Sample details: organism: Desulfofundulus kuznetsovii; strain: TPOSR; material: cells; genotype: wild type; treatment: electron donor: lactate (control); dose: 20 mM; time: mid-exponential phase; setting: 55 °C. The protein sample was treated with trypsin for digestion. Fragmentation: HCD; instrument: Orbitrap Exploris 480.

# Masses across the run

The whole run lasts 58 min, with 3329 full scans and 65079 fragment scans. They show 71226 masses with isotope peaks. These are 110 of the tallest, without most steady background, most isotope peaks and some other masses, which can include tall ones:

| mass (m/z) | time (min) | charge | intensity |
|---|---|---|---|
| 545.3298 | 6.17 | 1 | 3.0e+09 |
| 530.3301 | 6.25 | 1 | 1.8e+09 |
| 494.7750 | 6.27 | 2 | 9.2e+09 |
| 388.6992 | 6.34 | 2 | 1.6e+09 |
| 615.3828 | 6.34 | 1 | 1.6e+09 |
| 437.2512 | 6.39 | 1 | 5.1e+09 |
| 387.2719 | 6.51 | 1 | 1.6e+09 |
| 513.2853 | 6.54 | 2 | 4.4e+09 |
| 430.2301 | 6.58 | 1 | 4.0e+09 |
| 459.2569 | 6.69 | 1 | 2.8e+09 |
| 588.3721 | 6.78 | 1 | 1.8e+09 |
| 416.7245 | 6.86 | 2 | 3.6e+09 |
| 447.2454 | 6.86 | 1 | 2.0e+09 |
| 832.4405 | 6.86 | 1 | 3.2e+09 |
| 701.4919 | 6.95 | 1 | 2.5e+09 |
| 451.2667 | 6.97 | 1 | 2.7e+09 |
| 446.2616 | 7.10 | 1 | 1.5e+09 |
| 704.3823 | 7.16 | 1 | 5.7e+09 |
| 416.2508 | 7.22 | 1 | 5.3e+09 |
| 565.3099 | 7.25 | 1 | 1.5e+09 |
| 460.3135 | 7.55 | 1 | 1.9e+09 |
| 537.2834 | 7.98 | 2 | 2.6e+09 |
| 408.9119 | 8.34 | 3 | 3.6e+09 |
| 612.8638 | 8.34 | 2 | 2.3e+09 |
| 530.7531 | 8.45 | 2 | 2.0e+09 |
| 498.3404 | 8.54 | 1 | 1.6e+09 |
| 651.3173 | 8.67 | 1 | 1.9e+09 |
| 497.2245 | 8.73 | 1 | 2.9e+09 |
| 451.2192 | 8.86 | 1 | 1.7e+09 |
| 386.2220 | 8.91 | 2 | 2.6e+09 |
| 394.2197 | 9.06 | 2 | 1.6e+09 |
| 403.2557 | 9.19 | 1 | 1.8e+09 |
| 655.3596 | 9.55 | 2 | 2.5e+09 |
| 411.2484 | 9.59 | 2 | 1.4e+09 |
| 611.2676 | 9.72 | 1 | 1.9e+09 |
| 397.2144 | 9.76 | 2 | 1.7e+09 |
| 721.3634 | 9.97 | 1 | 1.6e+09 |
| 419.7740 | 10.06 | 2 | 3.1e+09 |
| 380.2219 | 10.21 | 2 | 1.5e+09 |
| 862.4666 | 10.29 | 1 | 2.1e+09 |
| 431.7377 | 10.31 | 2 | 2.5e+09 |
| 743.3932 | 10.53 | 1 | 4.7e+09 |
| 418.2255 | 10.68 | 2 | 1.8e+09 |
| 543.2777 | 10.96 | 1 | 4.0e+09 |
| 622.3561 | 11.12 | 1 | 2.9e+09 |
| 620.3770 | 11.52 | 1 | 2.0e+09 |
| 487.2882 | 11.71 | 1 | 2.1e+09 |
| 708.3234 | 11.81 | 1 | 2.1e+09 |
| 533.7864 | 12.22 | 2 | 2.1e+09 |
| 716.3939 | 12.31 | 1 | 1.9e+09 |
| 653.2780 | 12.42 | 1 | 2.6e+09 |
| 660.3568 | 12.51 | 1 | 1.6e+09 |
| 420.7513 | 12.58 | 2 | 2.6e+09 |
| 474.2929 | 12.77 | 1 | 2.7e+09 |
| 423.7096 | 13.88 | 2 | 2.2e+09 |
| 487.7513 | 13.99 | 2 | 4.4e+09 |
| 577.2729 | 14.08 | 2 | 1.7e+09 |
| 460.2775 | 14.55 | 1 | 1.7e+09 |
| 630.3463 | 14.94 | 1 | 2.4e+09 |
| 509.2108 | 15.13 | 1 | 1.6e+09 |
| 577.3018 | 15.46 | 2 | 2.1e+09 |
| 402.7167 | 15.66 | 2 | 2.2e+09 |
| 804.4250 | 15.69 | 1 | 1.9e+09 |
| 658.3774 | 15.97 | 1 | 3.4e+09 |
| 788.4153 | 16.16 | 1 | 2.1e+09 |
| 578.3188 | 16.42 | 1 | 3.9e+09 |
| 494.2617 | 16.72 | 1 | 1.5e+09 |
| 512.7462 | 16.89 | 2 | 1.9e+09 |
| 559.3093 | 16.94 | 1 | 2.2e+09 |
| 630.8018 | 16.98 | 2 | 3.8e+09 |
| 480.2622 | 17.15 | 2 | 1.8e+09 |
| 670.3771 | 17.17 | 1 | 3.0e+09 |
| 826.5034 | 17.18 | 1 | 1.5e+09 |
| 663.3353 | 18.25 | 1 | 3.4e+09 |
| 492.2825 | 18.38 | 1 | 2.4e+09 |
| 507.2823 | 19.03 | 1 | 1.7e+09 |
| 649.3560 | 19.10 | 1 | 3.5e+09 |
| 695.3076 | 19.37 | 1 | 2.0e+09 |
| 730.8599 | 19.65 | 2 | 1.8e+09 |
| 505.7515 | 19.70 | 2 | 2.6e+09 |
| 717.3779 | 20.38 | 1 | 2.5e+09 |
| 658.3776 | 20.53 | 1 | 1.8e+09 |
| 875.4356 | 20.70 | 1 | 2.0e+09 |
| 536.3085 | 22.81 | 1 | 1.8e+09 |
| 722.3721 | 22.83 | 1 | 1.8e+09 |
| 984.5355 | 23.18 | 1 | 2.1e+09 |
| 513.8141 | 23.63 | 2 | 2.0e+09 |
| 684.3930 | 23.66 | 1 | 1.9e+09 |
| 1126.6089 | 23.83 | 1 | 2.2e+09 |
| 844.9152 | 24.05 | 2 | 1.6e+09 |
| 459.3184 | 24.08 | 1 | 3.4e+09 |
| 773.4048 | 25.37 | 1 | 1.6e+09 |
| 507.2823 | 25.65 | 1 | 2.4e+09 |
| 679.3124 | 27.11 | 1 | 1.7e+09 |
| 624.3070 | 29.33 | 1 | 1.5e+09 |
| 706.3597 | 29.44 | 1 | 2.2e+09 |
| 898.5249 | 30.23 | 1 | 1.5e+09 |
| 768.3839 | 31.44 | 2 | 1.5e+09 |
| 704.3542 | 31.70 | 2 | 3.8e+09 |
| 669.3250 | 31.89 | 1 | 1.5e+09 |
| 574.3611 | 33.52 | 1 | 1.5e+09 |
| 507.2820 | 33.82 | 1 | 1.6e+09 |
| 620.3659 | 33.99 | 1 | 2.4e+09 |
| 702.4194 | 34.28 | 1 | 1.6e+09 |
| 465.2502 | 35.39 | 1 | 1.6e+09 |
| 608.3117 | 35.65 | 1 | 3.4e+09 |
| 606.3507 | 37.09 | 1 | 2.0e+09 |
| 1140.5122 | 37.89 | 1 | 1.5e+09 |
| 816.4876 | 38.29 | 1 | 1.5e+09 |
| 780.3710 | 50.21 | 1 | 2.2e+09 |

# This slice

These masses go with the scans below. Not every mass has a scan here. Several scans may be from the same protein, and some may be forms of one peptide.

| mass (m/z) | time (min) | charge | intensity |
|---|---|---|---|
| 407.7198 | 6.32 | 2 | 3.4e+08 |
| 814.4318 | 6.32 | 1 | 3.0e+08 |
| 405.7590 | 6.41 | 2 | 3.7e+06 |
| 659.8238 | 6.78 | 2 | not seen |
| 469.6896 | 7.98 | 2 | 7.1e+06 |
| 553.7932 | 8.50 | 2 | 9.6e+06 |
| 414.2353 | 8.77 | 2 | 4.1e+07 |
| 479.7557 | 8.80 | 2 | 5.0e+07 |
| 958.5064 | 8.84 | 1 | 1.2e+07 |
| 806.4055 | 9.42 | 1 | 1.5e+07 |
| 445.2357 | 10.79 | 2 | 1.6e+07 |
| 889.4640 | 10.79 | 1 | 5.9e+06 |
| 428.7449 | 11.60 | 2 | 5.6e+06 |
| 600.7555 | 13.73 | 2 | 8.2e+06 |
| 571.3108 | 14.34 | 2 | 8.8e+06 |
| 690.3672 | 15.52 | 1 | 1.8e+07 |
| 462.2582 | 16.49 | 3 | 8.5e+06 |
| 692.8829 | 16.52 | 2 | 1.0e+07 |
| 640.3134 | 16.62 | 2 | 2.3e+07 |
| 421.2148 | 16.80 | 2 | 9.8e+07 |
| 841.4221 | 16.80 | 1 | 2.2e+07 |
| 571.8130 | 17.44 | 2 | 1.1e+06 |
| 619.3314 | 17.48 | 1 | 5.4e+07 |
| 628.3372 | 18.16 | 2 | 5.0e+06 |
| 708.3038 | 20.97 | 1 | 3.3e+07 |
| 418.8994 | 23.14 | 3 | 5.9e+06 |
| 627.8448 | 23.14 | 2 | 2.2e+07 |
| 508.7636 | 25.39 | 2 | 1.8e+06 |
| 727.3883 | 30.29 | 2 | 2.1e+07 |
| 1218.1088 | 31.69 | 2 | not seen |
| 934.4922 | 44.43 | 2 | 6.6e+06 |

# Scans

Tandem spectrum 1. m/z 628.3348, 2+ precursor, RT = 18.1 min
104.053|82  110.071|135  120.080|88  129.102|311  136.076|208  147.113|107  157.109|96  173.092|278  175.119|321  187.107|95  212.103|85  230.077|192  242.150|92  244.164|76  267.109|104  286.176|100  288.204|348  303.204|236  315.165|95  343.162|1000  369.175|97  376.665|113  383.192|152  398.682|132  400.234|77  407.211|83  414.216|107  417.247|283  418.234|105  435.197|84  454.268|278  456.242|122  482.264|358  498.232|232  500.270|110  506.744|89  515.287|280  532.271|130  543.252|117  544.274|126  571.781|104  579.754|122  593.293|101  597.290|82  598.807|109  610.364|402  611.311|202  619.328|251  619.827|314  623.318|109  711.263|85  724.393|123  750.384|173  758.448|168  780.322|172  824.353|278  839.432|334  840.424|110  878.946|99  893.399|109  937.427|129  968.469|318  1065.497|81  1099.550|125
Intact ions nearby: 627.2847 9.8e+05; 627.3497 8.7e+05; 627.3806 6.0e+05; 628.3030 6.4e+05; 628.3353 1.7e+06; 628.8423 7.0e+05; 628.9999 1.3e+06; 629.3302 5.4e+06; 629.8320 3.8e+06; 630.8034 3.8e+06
Candidate sequences:
1) RPEDILN(deam)EIR, 0.99
Protein: tRNA-2-methylthio-N(6)-dimethylallyladenosine synthase (miaB, A0A1M6BN26, Desulfofundulus thermosubterraneus)
Fragment matches:
y(1)-H2O 157.109
y(1) 175.119
y(2) 288.204
y(3) 417.247
b(4) 498.232
y(4) 532.271
b(5)-H2O 593.293
b(5) 611.311
p-H2O++ 619.328
p-NH3++ 619.827
b(6) 724.393
y(6) 758.448
b(7) 839.432
b(8) 968.469
y(9) 1099.550

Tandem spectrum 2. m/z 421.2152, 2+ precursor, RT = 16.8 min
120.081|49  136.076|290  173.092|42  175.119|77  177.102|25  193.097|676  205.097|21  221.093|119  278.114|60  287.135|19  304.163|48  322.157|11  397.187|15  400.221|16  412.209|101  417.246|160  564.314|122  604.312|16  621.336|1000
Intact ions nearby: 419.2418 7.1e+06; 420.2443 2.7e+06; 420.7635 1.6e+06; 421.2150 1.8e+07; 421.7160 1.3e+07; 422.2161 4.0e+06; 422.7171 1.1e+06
Candidate sequences:
1) GYGFIER, 0.98
Protein: Two-component system response regulator (C3Y92_16000, A0A4P6HR16, Solidesulfovibrio carbinolicus)
Fragment matches:
F immonium 120.081
Y immonium 136.076
y(1) 175.119
internal-GF-CO 177.102
a(2) 193.097
internal-GF 205.097
b(2) 221.093
b(3) 278.114
y(2)-NH3 287.135
y(2) 304.163
y(3)-NH3 400.221
p-H2O++ 412.209
y(3) 417.246
y(4) 564.314
y(5)-NH3 604.312
y(5) 621.336

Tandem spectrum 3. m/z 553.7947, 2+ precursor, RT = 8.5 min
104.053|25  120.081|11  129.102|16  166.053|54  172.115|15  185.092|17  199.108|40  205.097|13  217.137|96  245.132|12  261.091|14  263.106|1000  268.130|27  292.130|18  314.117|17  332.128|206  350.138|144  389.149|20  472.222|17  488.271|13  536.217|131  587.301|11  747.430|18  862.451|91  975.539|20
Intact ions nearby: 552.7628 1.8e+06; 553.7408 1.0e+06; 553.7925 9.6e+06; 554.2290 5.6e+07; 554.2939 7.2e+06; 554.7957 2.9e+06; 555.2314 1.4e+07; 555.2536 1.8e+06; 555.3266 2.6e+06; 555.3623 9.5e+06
Candidate sequences:
1) MIDTEKIEK, 0.90
Protein: GTP cyclohydrolase 1 (folE, A0A1M6DG92, Desulfofundulus thermosubterraneus)
Fragment matches:
M immonium 104.053
y(1)-H2O 129.102
a(2) 217.137
b(2) 245.132
b(8)-NH3++ 472.222
y(8)++ 488.271
y(6) 747.430
y(7) 862.451
y(8) 975.539

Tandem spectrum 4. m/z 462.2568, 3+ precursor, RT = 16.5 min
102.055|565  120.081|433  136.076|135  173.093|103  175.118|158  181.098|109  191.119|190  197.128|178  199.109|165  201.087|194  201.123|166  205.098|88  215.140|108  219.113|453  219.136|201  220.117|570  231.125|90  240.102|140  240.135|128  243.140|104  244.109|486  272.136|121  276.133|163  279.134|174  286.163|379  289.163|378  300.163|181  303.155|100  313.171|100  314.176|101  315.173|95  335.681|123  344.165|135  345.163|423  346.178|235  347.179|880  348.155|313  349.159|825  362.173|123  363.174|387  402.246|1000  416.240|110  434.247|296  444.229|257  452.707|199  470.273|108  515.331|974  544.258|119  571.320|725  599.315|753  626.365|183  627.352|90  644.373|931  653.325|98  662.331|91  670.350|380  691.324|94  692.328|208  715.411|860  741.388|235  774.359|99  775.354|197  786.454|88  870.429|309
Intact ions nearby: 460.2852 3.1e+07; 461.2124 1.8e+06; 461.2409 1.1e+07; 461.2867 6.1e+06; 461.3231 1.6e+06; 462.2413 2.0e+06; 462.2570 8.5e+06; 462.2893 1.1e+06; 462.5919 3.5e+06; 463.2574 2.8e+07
Candidate sequences:
1) NKINEAAELINR, 0.99
Protein: Acetolactate synthase (SAMN02745219_01101, A0A1M6E5D1, Desulfofundulus thermosubterraneus)
Fragment matches:
E immonium 102.055
y(1) 175.118
b(2) 243.140
y(2)-NH3 272.136
y(2) 289.163
b(5)++ 300.163
y(5)-NH3++ 314.176
b(6)++ 335.681
y(3) 402.246
b(4) 470.273
y(4) 515.331
a(5) 571.320
b(5) 599.315
y(5)-H2O 626.365
y(5)-NH3 627.352
y(5) 644.373
b(6)-NH3 653.325
b(6) 670.350
y(6) 715.411
b(7) 741.388
y(7) 786.454
b(8) 870.429

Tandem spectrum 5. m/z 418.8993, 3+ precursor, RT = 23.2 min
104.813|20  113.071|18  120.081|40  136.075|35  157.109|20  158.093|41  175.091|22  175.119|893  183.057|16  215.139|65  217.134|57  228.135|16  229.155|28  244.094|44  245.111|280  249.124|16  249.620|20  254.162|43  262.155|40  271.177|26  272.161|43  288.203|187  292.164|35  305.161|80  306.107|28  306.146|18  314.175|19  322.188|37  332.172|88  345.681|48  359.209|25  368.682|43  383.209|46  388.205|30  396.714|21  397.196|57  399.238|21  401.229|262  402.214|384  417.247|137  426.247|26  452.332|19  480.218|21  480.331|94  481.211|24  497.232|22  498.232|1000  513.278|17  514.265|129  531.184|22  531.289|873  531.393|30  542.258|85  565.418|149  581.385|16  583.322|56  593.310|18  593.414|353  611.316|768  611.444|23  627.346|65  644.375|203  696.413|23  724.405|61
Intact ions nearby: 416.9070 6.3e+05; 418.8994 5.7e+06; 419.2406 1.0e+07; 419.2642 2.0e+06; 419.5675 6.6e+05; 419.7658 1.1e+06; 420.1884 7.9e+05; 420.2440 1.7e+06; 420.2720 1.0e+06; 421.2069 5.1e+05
Compared with scan 1, the neutral mass is about 0.98 Da lighter. Shared peaks include scan 1's b(4), b(5), b(6), y(1), y(2) and y(3). Shifted by that mass: that scan's y(4) to 531.289.
Candidate sequences:
1) RPEDILNEIR, 0.99
Protein: tRNA-2-methylthio-N(6)-dimethylallyladenosine synthase (miaB, A0A1M6BN26, Desulfofundulus thermosubterraneus)
Fragment matches:
y(1)-H2O 157.109
y(1)-NH3 158.093
y(1) 175.119
internal-LN 228.135
internal-NE 244.094
b(4)++ 249.620
b(2) 254.162
y(2)-NH3 271.177
y(2) 288.203
y(5)-NH3++ 314.175
b(3) 383.209
y(3)-H2O 399.238
y(3) 417.247
b(4)-H2O 480.218
b(4) 498.232
y(4)-H2O 513.278
y(4)-NH3 514.265
y(4) 531.289
a(5) 583.322
b(5)-H2O 593.310
b(5) 611.316
y(5)-NH3 627.346
y(5) 644.375
b(6) 724.405

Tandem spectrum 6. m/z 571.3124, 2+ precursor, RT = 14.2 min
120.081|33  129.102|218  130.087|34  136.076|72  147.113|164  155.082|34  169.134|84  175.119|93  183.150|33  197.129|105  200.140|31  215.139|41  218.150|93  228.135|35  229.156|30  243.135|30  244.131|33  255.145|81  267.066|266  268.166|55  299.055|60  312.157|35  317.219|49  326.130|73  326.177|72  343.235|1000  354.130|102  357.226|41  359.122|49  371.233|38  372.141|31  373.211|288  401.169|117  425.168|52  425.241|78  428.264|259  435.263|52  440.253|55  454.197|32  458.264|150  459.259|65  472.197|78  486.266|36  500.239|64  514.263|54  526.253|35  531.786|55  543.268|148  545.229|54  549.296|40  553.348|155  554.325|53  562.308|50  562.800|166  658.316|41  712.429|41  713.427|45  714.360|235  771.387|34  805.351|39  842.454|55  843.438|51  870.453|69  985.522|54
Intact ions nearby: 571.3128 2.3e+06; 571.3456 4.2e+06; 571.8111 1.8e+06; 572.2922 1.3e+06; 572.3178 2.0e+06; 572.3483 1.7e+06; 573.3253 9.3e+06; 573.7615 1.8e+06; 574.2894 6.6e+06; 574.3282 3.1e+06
Candidate sequences:
1) RLTMPDGVPR, 0.99
Protein: DUF4350 domain-containing protein (SAMN02745219_00205, A0A1M6AN28, Desulfofundulus thermosubterraneus)
Fragment matches:
y(1) 175.119
y(2)-NH3 255.145
y(6)-NH3++ 312.157
y(4) 428.264
y(5)-NH3 526.253
p-H2O++ 562.308
p-NH3++ 562.800
b(6) 714.360
b(7) 771.387
a(8) 842.454
b(8) 870.453
y(9) 985.522

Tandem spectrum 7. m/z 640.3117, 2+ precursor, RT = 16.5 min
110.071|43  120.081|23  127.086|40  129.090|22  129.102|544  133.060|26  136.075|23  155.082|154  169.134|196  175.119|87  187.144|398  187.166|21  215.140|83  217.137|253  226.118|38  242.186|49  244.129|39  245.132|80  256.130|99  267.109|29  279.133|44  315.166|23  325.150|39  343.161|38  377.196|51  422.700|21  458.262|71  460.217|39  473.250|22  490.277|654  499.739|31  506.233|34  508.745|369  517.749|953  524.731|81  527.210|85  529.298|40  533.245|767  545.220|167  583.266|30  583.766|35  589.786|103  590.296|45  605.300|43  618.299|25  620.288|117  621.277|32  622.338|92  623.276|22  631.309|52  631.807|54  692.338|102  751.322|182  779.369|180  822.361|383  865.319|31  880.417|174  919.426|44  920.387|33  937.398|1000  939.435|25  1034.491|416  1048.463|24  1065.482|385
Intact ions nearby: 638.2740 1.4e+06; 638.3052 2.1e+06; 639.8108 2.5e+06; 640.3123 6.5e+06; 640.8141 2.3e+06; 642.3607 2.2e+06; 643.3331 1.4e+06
Candidate sequences:
1) TLKDAMNEAMR, 0.99
Protein: Tryptophan synthase beta chain (trpB, A0A1M6HGP1, Desulfofundulus thermosubterraneus)
Fragment matches:
y(1) 175.119
a(2) 187.144
b(2) 215.140
internal-LK 242.186
internal-KD 244.129
internal-KDA 315.166
y(3) 377.196
b(4) 458.262
y(9)-NH3++ 524.731
b(5) 529.298
y(9)++ 533.245
y(10)++ 589.786
y(5) 620.288
p-H2O++ 631.309
p-H2O++ 13C 631.807
y(6) 751.322
y(7) 822.361
y(9)-NH3 1048.463
y(9) 1065.482

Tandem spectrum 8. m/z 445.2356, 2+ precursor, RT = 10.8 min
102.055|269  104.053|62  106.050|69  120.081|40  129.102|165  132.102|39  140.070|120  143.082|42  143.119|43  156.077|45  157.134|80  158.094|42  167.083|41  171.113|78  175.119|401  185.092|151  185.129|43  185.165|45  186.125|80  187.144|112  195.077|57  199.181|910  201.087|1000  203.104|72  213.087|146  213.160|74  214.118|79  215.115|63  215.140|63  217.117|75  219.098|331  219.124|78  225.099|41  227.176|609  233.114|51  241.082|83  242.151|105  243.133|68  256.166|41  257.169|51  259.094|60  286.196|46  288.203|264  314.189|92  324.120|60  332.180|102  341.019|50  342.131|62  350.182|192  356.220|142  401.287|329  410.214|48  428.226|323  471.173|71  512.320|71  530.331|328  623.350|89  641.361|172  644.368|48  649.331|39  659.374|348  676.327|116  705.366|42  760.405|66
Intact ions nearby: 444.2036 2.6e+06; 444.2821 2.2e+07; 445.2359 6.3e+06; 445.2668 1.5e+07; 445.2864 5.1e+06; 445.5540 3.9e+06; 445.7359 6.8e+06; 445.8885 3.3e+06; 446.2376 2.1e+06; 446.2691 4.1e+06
Candidate sequences:
1) ETEELIR, 0.98
Protein: Chromosome partitioning protein, ParB family (SAMN02745219_00801, A0A1M6D2E4, Desulfofundulus thermosubterraneus)
Fragment matches:
a(1) 102.055
y(1)-NH3 158.094
y(1) 175.119
a(2) 203.104
b(2)-H2O 213.087
y(2) 288.203
b(3)-H2O 342.131
internal-ELI 356.220
y(3) 401.287
b(4)-H2O 471.173
y(4)-H2O 512.320
y(4) 530.331
y(5)-H2O 641.361
y(5) 659.374

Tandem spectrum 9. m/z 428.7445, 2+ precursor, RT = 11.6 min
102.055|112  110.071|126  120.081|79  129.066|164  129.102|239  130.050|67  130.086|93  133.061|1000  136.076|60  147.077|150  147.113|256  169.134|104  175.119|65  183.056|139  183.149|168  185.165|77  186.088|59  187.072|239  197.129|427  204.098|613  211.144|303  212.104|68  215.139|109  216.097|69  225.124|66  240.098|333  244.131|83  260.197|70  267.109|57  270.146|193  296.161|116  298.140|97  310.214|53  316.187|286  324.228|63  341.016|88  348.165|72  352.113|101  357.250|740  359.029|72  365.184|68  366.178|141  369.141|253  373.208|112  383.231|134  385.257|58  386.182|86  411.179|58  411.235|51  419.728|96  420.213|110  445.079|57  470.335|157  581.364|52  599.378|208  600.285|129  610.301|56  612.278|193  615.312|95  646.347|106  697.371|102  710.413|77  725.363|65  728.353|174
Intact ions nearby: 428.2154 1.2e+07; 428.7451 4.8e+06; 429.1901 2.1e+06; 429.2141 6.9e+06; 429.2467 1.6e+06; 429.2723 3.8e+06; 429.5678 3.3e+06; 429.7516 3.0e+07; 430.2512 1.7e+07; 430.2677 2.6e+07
Candidate sequences:
1) EQELPIK, 0.99
Protein: Acetolactate synthase (SAMN02745219_01101, A0A1M6E5D1, Desulfofundulus thermosubterraneus)
Fragment matches:
a(1) 102.055
y(1)-H2O 129.102
y(1)-NH3 130.086
y(1) 147.113
b(2)-H2O 240.098
y(2) 260.197
internal-LPI 324.228
y(3) 357.250
b(3)-H2O 369.141
y(4) 470.335
y(5)-H2O 581.364
y(5) 599.378
y(6)-NH3 710.413

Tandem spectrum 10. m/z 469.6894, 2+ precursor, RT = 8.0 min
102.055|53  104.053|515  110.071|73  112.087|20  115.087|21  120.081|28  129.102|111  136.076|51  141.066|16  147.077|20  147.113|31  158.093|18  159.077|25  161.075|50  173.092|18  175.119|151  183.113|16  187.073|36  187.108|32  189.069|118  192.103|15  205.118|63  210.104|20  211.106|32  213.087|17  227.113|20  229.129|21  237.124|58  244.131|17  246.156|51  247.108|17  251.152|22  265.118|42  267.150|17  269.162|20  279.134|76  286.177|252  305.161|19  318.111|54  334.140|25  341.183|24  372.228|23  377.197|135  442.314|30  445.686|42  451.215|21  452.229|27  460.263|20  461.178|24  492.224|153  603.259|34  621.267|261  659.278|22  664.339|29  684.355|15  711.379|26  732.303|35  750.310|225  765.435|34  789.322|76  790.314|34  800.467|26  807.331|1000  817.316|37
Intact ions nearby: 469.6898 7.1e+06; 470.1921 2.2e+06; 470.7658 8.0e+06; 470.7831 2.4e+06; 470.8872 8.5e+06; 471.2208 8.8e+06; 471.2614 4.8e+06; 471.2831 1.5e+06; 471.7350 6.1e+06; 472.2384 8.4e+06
Candidate sequences:
1) MGEEDMAR, 0.99
Protein: Tryptophan synthase beta chain (trpB, A0A1M6HGP1, Desulfofundulus thermosubterraneus)
Fragment matches:
E immonium 102.055
M immonium 104.053
R-NH3 immonium 112.087
y(1)-NH3 158.093
internal-GE-CO 159.077
a(2) 161.075
y(1) 175.119
internal-GE 187.073
b(2) 189.069
y(2)-NH3 229.129
y(2) 246.156
b(3) 318.111
y(3) 377.197
p-NH3++ 461.178
y(4) 492.224
y(5)-H2O 603.259
y(5) 621.267
y(6)-H2O 732.303
y(6) 750.310
y(7)-H2O 789.322
y(7) 807.331

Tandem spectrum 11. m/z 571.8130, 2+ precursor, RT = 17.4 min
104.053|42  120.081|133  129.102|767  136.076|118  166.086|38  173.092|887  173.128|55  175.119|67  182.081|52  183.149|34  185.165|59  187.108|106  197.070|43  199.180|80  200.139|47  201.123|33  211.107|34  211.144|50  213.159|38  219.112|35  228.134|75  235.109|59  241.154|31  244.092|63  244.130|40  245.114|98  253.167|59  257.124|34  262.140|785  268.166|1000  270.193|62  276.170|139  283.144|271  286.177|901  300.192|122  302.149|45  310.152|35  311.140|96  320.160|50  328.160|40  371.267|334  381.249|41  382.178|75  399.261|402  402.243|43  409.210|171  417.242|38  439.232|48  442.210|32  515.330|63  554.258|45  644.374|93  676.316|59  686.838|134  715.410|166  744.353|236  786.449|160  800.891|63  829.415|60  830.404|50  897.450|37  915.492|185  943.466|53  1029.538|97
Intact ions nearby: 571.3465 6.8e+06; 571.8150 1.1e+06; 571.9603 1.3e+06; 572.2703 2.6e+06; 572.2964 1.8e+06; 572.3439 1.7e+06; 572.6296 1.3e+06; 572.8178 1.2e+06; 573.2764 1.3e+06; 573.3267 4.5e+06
Against scan 4, this peptide measures about 242.14 Da lighter. Recurring here: scan 4's y(1), y(3), y(4), y(5), y(6) and y(7). Moved by the same mass: that scan's b(4) to 228.134 (b(2) here).
Candidate sequences:
1) INEAAELINR, 0.90
Protein: Acetolactate synthase (SAMN02745219_01101, A0A1M6E5D1, Desulfofundulus thermosubterraneus)
Fragment matches:
y(1) 175.119
a(2) 200.139
b(2)-NH3 211.107
b(2) 228.134
y(3) 402.243
y(4) 515.330
y(5) 644.374
y(6) 715.410
y(7) 786.449
y(8) 915.492
y(9) 1029.538

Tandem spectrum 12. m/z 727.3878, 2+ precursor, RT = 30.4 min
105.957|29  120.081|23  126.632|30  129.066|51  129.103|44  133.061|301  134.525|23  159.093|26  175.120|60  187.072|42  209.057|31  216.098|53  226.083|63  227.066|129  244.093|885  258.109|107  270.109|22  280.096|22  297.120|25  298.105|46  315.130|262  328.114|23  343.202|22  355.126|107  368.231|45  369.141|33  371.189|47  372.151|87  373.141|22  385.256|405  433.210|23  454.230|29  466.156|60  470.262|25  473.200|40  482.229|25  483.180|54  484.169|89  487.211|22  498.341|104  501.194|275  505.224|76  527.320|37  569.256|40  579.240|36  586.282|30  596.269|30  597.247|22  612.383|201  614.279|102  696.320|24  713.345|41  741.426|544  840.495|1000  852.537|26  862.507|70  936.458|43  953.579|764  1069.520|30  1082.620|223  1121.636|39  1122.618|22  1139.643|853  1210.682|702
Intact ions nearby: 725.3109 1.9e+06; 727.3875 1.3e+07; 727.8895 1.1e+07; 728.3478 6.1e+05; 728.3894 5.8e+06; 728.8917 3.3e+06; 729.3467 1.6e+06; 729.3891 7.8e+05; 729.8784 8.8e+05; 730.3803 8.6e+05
Candidate sequences:
1) DQAGEIVENLPIR, 0.99
Protein: tRNA-2-methylthio-N(6)-dimethylallyladenosine synthase (miaB, A0A1M6BN26, Desulfofundulus thermosubterraneus)
Fragment matches:
internal-AG 129.066
y(1) 175.120
internal-GE 187.072
a(2) 216.098
b(2)-H2O 226.083
b(2)-NH3 227.066
b(2) 244.093
internal-AGE 258.109
b(3)-H2O 297.120
b(3)-NH3 298.105
b(3) 315.130
b(4)-NH3 355.126
y(3)-NH3 368.231
b(4) 372.151
y(3) 385.256
internal-ENLP 454.230
a(5) 473.200
b(5)-H2O 483.180
b(5)-NH3 484.169
y(4) 498.341
b(5) 501.194
a(6) 586.282
b(6)-H2O 596.269
b(6)-NH3 597.247
y(5) 612.383
b(6) 614.279
b(7)-NH3 696.320
b(7) 713.345
y(6) 741.426
y(7) 840.495
y(8) 953.579
b(10) 1069.520
y(9) 1082.620
y(10)-H2O 1121.636
y(10)-NH3 1122.618
y(10) 1139.643
y(11) 1210.682

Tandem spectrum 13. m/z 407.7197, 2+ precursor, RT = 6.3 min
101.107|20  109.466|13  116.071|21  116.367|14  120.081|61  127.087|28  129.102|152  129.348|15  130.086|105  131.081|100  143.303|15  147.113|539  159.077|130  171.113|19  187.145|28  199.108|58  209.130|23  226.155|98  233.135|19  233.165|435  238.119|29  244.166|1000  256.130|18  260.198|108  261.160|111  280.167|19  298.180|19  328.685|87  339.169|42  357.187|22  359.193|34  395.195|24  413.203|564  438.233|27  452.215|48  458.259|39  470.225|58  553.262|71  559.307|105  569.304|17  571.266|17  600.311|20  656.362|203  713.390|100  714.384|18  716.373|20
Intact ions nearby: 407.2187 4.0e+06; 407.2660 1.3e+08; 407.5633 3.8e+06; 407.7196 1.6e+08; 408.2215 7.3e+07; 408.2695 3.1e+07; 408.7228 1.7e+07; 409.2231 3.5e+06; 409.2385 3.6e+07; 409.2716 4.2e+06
Candidate sequences:
1) TGPTVDPK, 0.99
Protein: Methyltetrahydrofolate--corrinoid iron-sulfur protein Co-methyltransferase (SAMN02745219_00976, A0A1M6DMZ2, Desulfofundulus thermosubterraneus)
Fragment matches:
K immonium 101.107
y(1)-H2O 129.102
y(1)-NH3 130.086
a(2) 131.081
y(1) 147.113
b(2) 159.077
internal-PT-CO 171.113
internal-PT 199.108
y(2)-H2O 226.155
b(3)-H2O 238.119
y(2) 244.166
b(3) 256.130
y(6)++ 328.685
b(4)-H2O 339.169
y(3) 359.193
internal-PTVD 413.203
b(5)-H2O 438.233
y(4) 458.259
b(6)-H2O 553.262
y(5) 559.307
y(6) 656.362
y(7) 713.390

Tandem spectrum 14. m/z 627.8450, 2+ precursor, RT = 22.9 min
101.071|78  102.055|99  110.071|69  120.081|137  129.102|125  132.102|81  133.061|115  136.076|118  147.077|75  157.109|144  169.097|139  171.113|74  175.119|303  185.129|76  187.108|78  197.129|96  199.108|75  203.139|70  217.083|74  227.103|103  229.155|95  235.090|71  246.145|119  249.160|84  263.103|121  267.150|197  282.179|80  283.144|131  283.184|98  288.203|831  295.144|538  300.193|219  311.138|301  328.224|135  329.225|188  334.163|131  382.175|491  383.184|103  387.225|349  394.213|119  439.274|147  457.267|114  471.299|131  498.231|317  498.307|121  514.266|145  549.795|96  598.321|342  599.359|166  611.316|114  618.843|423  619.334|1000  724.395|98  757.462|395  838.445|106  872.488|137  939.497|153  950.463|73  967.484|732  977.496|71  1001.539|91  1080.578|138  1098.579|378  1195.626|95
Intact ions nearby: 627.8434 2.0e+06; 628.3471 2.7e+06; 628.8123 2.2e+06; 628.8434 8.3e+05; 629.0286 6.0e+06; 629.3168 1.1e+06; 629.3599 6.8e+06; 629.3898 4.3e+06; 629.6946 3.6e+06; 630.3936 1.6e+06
The same neutral mass as scan 5, at another charge and at about the same time. Recurring here: that scan's b(4), b(5), b(6), y(1) and y(2).
Candidate sequences:
1) RPEDILNEIR, 0.99
Protein: tRNA-2-methylthio-N(6)-dimethylallyladenosine synthase (miaB, A0A1M6BN26, Desulfofundulus thermosubterraneus)
Fragment matches:
E immonium 102.055
y(1)-H2O 157.109
y(1) 175.119
internal-PE-CO 199.108
internal-PE 227.103
y(2) 288.203
b(4) 498.231
y(4)-NH3 514.266
y(9)++ 549.795
b(5) 611.316
p-H2O++ 618.843
p-NH3++ 619.334
b(6) 724.395
y(6) 757.462
b(7) 838.445
y(7) 872.488
a(8) 939.497
b(8)-NH3 950.463
b(8) 967.484
y(8) 1001.539
b(9) 1080.578
y(9) 1098.579

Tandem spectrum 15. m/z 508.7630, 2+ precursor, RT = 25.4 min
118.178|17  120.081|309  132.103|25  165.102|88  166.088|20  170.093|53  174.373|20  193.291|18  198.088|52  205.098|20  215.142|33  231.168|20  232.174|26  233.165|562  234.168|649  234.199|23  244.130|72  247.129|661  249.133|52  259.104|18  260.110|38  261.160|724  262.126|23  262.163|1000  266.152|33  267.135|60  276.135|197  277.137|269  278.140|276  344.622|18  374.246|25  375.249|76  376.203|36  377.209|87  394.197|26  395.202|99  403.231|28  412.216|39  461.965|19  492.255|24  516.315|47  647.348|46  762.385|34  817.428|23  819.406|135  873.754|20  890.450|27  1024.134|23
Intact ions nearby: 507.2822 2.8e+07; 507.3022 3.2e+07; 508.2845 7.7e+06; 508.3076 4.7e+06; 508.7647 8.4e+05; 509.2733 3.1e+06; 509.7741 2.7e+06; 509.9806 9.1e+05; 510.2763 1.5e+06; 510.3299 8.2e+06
Candidate sequences: unassigned

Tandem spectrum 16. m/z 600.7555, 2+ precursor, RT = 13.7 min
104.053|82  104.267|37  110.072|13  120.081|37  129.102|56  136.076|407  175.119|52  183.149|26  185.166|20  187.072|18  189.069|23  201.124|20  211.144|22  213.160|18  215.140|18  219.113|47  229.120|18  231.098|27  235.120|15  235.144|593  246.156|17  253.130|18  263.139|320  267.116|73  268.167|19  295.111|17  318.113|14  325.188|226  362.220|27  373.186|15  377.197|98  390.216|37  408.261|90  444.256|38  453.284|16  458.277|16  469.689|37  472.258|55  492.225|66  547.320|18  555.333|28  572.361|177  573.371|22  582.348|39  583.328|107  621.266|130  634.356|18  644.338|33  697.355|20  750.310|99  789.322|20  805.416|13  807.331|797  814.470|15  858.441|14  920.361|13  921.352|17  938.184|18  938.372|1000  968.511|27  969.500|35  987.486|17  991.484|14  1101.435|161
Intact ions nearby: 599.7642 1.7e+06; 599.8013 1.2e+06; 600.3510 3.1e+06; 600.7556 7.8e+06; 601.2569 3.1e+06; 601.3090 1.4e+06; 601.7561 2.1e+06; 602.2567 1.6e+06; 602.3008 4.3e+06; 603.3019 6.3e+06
Relative to scan 10, the neutral mass is about 262.13 Da heavier. Shared peaks include that scan's y(1), y(2), y(3), y(4), y(5), y(6) and y(7).
Candidate sequences:
1) VYMGEEDMAR, 0.99
Protein: Tryptophan synthase beta chain (trpB, A0A1M6HGP1, Desulfofundulus thermosubterraneus)
Fragment matches:
M immonium 104.053
Y immonium 136.076
y(1) 175.119
internal-GE 187.072
internal-MG 189.069
a(2) 235.144
y(2) 246.156
b(2) 263.139
internal-YM-CO 267.116
internal-YM 295.111
internal-MGE 318.113
y(3) 377.197
y(8)++ 469.689
y(4) 492.225
y(5) 621.266
y(6) 750.310
y(7)-H2O 789.322
y(7) 807.331
y(8)-H2O 920.361
y(8)-NH3 921.352
y(8) 938.372
y(9) 1101.435

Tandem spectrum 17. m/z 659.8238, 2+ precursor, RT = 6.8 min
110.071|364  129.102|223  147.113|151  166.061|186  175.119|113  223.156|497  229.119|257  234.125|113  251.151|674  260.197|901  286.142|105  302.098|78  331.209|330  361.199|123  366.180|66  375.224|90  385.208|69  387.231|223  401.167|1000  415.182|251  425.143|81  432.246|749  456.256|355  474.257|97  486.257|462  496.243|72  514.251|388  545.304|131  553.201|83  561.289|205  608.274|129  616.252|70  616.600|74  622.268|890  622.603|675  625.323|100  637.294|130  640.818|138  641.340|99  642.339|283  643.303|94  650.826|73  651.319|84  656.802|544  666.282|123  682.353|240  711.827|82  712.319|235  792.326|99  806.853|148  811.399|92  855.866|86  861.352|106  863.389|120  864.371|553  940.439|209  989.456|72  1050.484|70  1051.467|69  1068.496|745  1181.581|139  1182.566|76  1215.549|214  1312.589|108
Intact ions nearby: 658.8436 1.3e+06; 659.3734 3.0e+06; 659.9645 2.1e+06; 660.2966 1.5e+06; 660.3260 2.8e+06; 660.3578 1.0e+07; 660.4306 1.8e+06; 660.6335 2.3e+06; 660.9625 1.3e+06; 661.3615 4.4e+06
Candidate sequences:
1) HIQEEPEPPSR, 0.99
Protein: non-specific serine/threonine protein kinase (pknB, A0A6N7IVQ8, Desulfofundulus thermobenzoicus)
Fragment matches:
H immonium 110.071
y(1) 175.119
a(2) 223.156
b(2) 251.151
b(3)-H2O 361.199
y(4) 456.256
b(5) 637.294
y(6) 682.353
y(7) 811.399
b(7) 863.389
y(8) 940.439
y(9)-H2O 1050.484
y(9)-NH3 1051.467
y(9) 1068.496
y(10) 1181.581

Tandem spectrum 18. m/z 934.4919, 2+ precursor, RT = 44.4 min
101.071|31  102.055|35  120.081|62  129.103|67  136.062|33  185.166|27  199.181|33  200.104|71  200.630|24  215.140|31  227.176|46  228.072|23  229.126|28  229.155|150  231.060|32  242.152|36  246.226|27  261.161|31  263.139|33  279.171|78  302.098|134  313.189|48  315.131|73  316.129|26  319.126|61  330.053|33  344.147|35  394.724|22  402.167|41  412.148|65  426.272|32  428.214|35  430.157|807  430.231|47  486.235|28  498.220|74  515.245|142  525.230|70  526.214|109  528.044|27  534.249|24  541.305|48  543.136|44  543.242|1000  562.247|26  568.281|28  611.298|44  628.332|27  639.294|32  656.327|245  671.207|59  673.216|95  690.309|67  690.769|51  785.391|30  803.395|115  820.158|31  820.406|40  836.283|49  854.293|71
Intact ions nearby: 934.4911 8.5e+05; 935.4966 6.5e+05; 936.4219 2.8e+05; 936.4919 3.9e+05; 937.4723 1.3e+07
Candidate sequences: none found

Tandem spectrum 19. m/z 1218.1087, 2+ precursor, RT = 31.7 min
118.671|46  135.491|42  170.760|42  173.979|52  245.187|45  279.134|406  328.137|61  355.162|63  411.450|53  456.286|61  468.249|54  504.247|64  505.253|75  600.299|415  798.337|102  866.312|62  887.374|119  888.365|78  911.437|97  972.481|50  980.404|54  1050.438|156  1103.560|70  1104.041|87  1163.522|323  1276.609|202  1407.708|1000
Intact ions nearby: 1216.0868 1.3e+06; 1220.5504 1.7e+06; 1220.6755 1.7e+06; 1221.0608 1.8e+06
Candidate sequences: not identified

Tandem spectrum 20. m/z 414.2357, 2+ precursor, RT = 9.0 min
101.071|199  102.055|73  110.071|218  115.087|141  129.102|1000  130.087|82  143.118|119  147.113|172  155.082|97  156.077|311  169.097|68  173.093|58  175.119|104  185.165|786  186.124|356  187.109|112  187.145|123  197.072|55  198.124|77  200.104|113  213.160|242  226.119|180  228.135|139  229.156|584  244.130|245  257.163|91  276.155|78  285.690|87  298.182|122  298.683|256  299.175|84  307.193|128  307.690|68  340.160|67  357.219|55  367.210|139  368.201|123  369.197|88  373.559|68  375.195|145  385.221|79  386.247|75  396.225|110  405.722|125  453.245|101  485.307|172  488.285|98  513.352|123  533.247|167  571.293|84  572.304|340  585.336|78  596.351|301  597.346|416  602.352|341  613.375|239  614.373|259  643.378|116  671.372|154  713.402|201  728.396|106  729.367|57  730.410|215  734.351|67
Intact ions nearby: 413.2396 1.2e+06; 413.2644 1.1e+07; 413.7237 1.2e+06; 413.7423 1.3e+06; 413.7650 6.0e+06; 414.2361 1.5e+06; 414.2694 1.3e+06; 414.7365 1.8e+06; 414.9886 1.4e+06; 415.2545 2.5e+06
Candidate sequences:
1) PQGGIVEK, 0.85
2) none of these, 0.15
Protein: Large ribosomal subunit protein uL24 (rplX, A0A1M6G8N8, Desulfofundulus thermosubterraneus)
Fragment matches:
Q immonium 101.071
E immonium 102.055
y(1)-H2O 129.102
y(1)-NH3 130.087
y(1) 147.113
a(2) 198.124
b(2) 226.119
y(2) 276.155
b(4) 340.160
p-NH3++ 405.722
b(5) 453.245
y(6) 602.352
y(7) 730.410

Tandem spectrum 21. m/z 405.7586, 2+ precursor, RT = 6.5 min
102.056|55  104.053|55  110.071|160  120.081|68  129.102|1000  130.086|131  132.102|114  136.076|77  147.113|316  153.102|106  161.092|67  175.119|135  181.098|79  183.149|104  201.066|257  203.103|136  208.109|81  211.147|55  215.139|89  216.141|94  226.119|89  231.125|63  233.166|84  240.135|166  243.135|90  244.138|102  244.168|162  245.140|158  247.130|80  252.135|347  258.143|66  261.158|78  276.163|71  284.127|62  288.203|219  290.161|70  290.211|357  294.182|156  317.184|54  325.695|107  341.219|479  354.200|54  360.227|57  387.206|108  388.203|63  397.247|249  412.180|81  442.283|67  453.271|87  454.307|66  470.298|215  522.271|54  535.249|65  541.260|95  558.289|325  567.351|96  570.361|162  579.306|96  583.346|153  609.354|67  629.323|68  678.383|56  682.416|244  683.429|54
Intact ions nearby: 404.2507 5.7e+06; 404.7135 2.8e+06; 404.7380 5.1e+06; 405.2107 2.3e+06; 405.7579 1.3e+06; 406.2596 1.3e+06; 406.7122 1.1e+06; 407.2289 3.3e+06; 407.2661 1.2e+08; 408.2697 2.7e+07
Candidate sequences:
1) KVELPPK, 0.99
Protein: Formylmethanofuran dehydrogenase, subunit E (SAMN02745218_01621, A0A1M4ZJZ1, Desulfofundulus australicus)
Fragment matches:
E immonium 102.056
y(1)-H2O 129.102
y(1)-NH3 130.086
y(1) 147.113
b(2)-NH3 211.147
y(2) 244.168
y(3) 341.219
p-NH3++ 397.247
b(4)-NH3 453.271
y(4) 454.307
b(4) 470.298
b(5) 567.351
y(5) 583.346
y(6) 682.416

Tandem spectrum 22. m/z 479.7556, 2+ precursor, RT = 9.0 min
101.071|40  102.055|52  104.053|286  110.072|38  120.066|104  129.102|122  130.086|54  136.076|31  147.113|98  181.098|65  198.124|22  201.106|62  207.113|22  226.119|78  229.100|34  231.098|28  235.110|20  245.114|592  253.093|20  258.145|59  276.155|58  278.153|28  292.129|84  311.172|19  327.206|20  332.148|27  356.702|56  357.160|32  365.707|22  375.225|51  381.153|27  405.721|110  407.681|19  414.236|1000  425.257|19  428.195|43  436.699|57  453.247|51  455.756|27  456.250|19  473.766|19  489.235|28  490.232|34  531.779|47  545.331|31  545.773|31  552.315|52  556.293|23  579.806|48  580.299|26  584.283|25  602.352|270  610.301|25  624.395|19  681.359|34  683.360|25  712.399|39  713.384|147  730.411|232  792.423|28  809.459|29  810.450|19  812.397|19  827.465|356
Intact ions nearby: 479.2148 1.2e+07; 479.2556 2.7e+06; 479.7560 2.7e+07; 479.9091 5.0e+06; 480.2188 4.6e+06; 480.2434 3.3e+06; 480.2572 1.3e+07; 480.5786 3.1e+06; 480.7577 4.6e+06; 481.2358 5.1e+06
Relative to scan 20, the neutral mass is about 131.04 Da heavier. Shared peaks include scan 20's y(1), y(2), y(6) and y(7). Shifted by that mass: scan 20's b(2) to 357.160 (b(3) here), b(5) to 584.283 (b(6) here).
Candidate sequences:
1) MPQGGIVEK, 0.99
Protein: Large ribosomal subunit protein uL24 (rplX, A0A1M6G8N8, Desulfofundulus thermosubterraneus)
Fragment matches:
Q immonium 101.071
E immonium 102.055
M immonium 104.053
y(1)-H2O 129.102
y(1)-NH3 130.086
y(1) 147.113
internal-PQ-CO 198.124
a(2) 201.106
internal-PQ 226.119
b(2) 229.100
y(2)-H2O 258.145
y(2) 276.155
internal-GGIV 327.206
y(7)-H2O++ 356.702
b(3) 357.160
y(7)++ 365.707
y(3) 375.225
y(8)-NH3++ 405.721
y(8)++ 414.236
internal-PQGGI 453.247
y(5) 545.331
internal-PQGGIV 552.315
a(6) 556.293
b(6) 584.283
y(6) 602.352
b(7) 683.360
y(7)-H2O 712.399
y(7)-NH3 713.384
y(7) 730.411
y(8)-H2O 809.459
b(8) 812.397
y(8) 827.465

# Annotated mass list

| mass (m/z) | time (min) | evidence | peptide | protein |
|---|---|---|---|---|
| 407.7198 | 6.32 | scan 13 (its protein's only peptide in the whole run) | TGPTVDPK | Methyltetrahydrofolate--corrinoid iron-sulfur protein Co-methyltransferase (A0A1M6DMZ2) (rests on one peptide) |
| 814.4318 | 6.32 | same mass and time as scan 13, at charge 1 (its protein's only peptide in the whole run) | TGPTVDPK | Methyltetrahydrofolate--corrinoid iron-sulfur protein Co-methyltransferase (A0A1M6DMZ2) (rests on one peptide) |
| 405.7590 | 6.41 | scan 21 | KVELPPK | Formylmethanofuran dehydrogenase, subunit E (A0A1M4ZJZ1) |
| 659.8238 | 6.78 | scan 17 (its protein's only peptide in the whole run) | HIQEEPEPPSR | pknB (rests on one peptide) |
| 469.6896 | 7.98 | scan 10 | MGEEDMAR | trpB |
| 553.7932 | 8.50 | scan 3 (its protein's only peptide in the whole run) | MIDTEKIEK | folE (rests on one peptide) |
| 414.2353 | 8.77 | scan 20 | PQGGIVEK | rplX |
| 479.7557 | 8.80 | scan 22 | MPQGGIVEK | rplX |
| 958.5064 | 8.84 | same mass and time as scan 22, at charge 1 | MPQGGIVEK | rplX |
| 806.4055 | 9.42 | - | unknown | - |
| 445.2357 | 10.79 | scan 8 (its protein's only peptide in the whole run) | ETEELIR | Chromosome partitioning protein, ParB family (A0A1M6D2E4) (rests on one peptide) |
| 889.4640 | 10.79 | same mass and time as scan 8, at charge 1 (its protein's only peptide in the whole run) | ETEELIR | Chromosome partitioning protein, ParB family (A0A1M6D2E4) (rests on one peptide) |
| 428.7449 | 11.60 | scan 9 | EQELPIK | Acetolactate synthase (A0A1M6E5D1) |
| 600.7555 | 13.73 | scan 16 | VYMGEEDMAR | trpB |
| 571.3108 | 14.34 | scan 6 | RLTMPDGVPR | DUF4350 domain-containing protein (A0A1M6AN28) |
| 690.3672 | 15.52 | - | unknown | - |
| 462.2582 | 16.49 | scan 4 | NKINEAAELINR | Acetolactate synthase (A0A1M6E5D1) |
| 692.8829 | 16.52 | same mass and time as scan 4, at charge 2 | NKINEAAELINR | Acetolactate synthase (A0A1M6E5D1) |
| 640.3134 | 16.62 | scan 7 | TLKDAMNEAMR | trpB |
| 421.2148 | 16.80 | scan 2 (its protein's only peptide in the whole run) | GYGFIER | Two-component system response regulator (A0A4P6HR16) (rests on one peptide) |
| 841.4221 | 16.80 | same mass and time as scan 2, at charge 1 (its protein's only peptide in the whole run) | GYGFIER | Two-component system response regulator (A0A4P6HR16) (rests on one peptide) |
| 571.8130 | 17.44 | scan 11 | INEAAELINR | Acetolactate synthase (A0A1M6E5D1) |
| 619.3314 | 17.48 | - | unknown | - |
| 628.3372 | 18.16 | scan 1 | RPEDILN(deam)EIR | miaB |
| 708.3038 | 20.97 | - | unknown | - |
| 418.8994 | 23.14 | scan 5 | RPEDILNEIR | miaB |
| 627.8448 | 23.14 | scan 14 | RPEDILNEIR | miaB |
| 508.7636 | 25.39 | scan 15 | unknown | - |
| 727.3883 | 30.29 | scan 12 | DQAGEIVENLPIR | miaB |
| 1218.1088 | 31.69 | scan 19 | unknown | - |
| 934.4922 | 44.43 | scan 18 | unknown | - |

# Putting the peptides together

- Scans 1, 5, 12 and 14: 2 peptides of tRNA-2-methylthio-N(6)-dimethylallyladenosine synthase (miaB, A0A1M6BN26, Desulfofundulus thermosubterraneus). These scans cover residues 135-147 and 182-191 of its 446 residues.
- Scans 4, 9 and 11: 3 peptides of Acetolactate synthase (SAMN02745219_01101, A0A1M6E5D1, Desulfofundulus thermosubterraneus). These scans cover residues 190-201 and 451-457 of its 554 residues.
- Scans 7, 10 and 16: 3 peptides of Tryptophan synthase beta chain (trpB, A0A1M6HGP1, Desulfofundulus thermosubterraneus). These scans cover residues 134-143 and 167-177 of its 396 residues.
- Scans 20 and 22: 2 peptides of Large ribosomal subunit protein uL24 (rplX, A0A1M6G8N8, Desulfofundulus thermosubterraneus). These scans cover residues 54-62 of its 106 residues.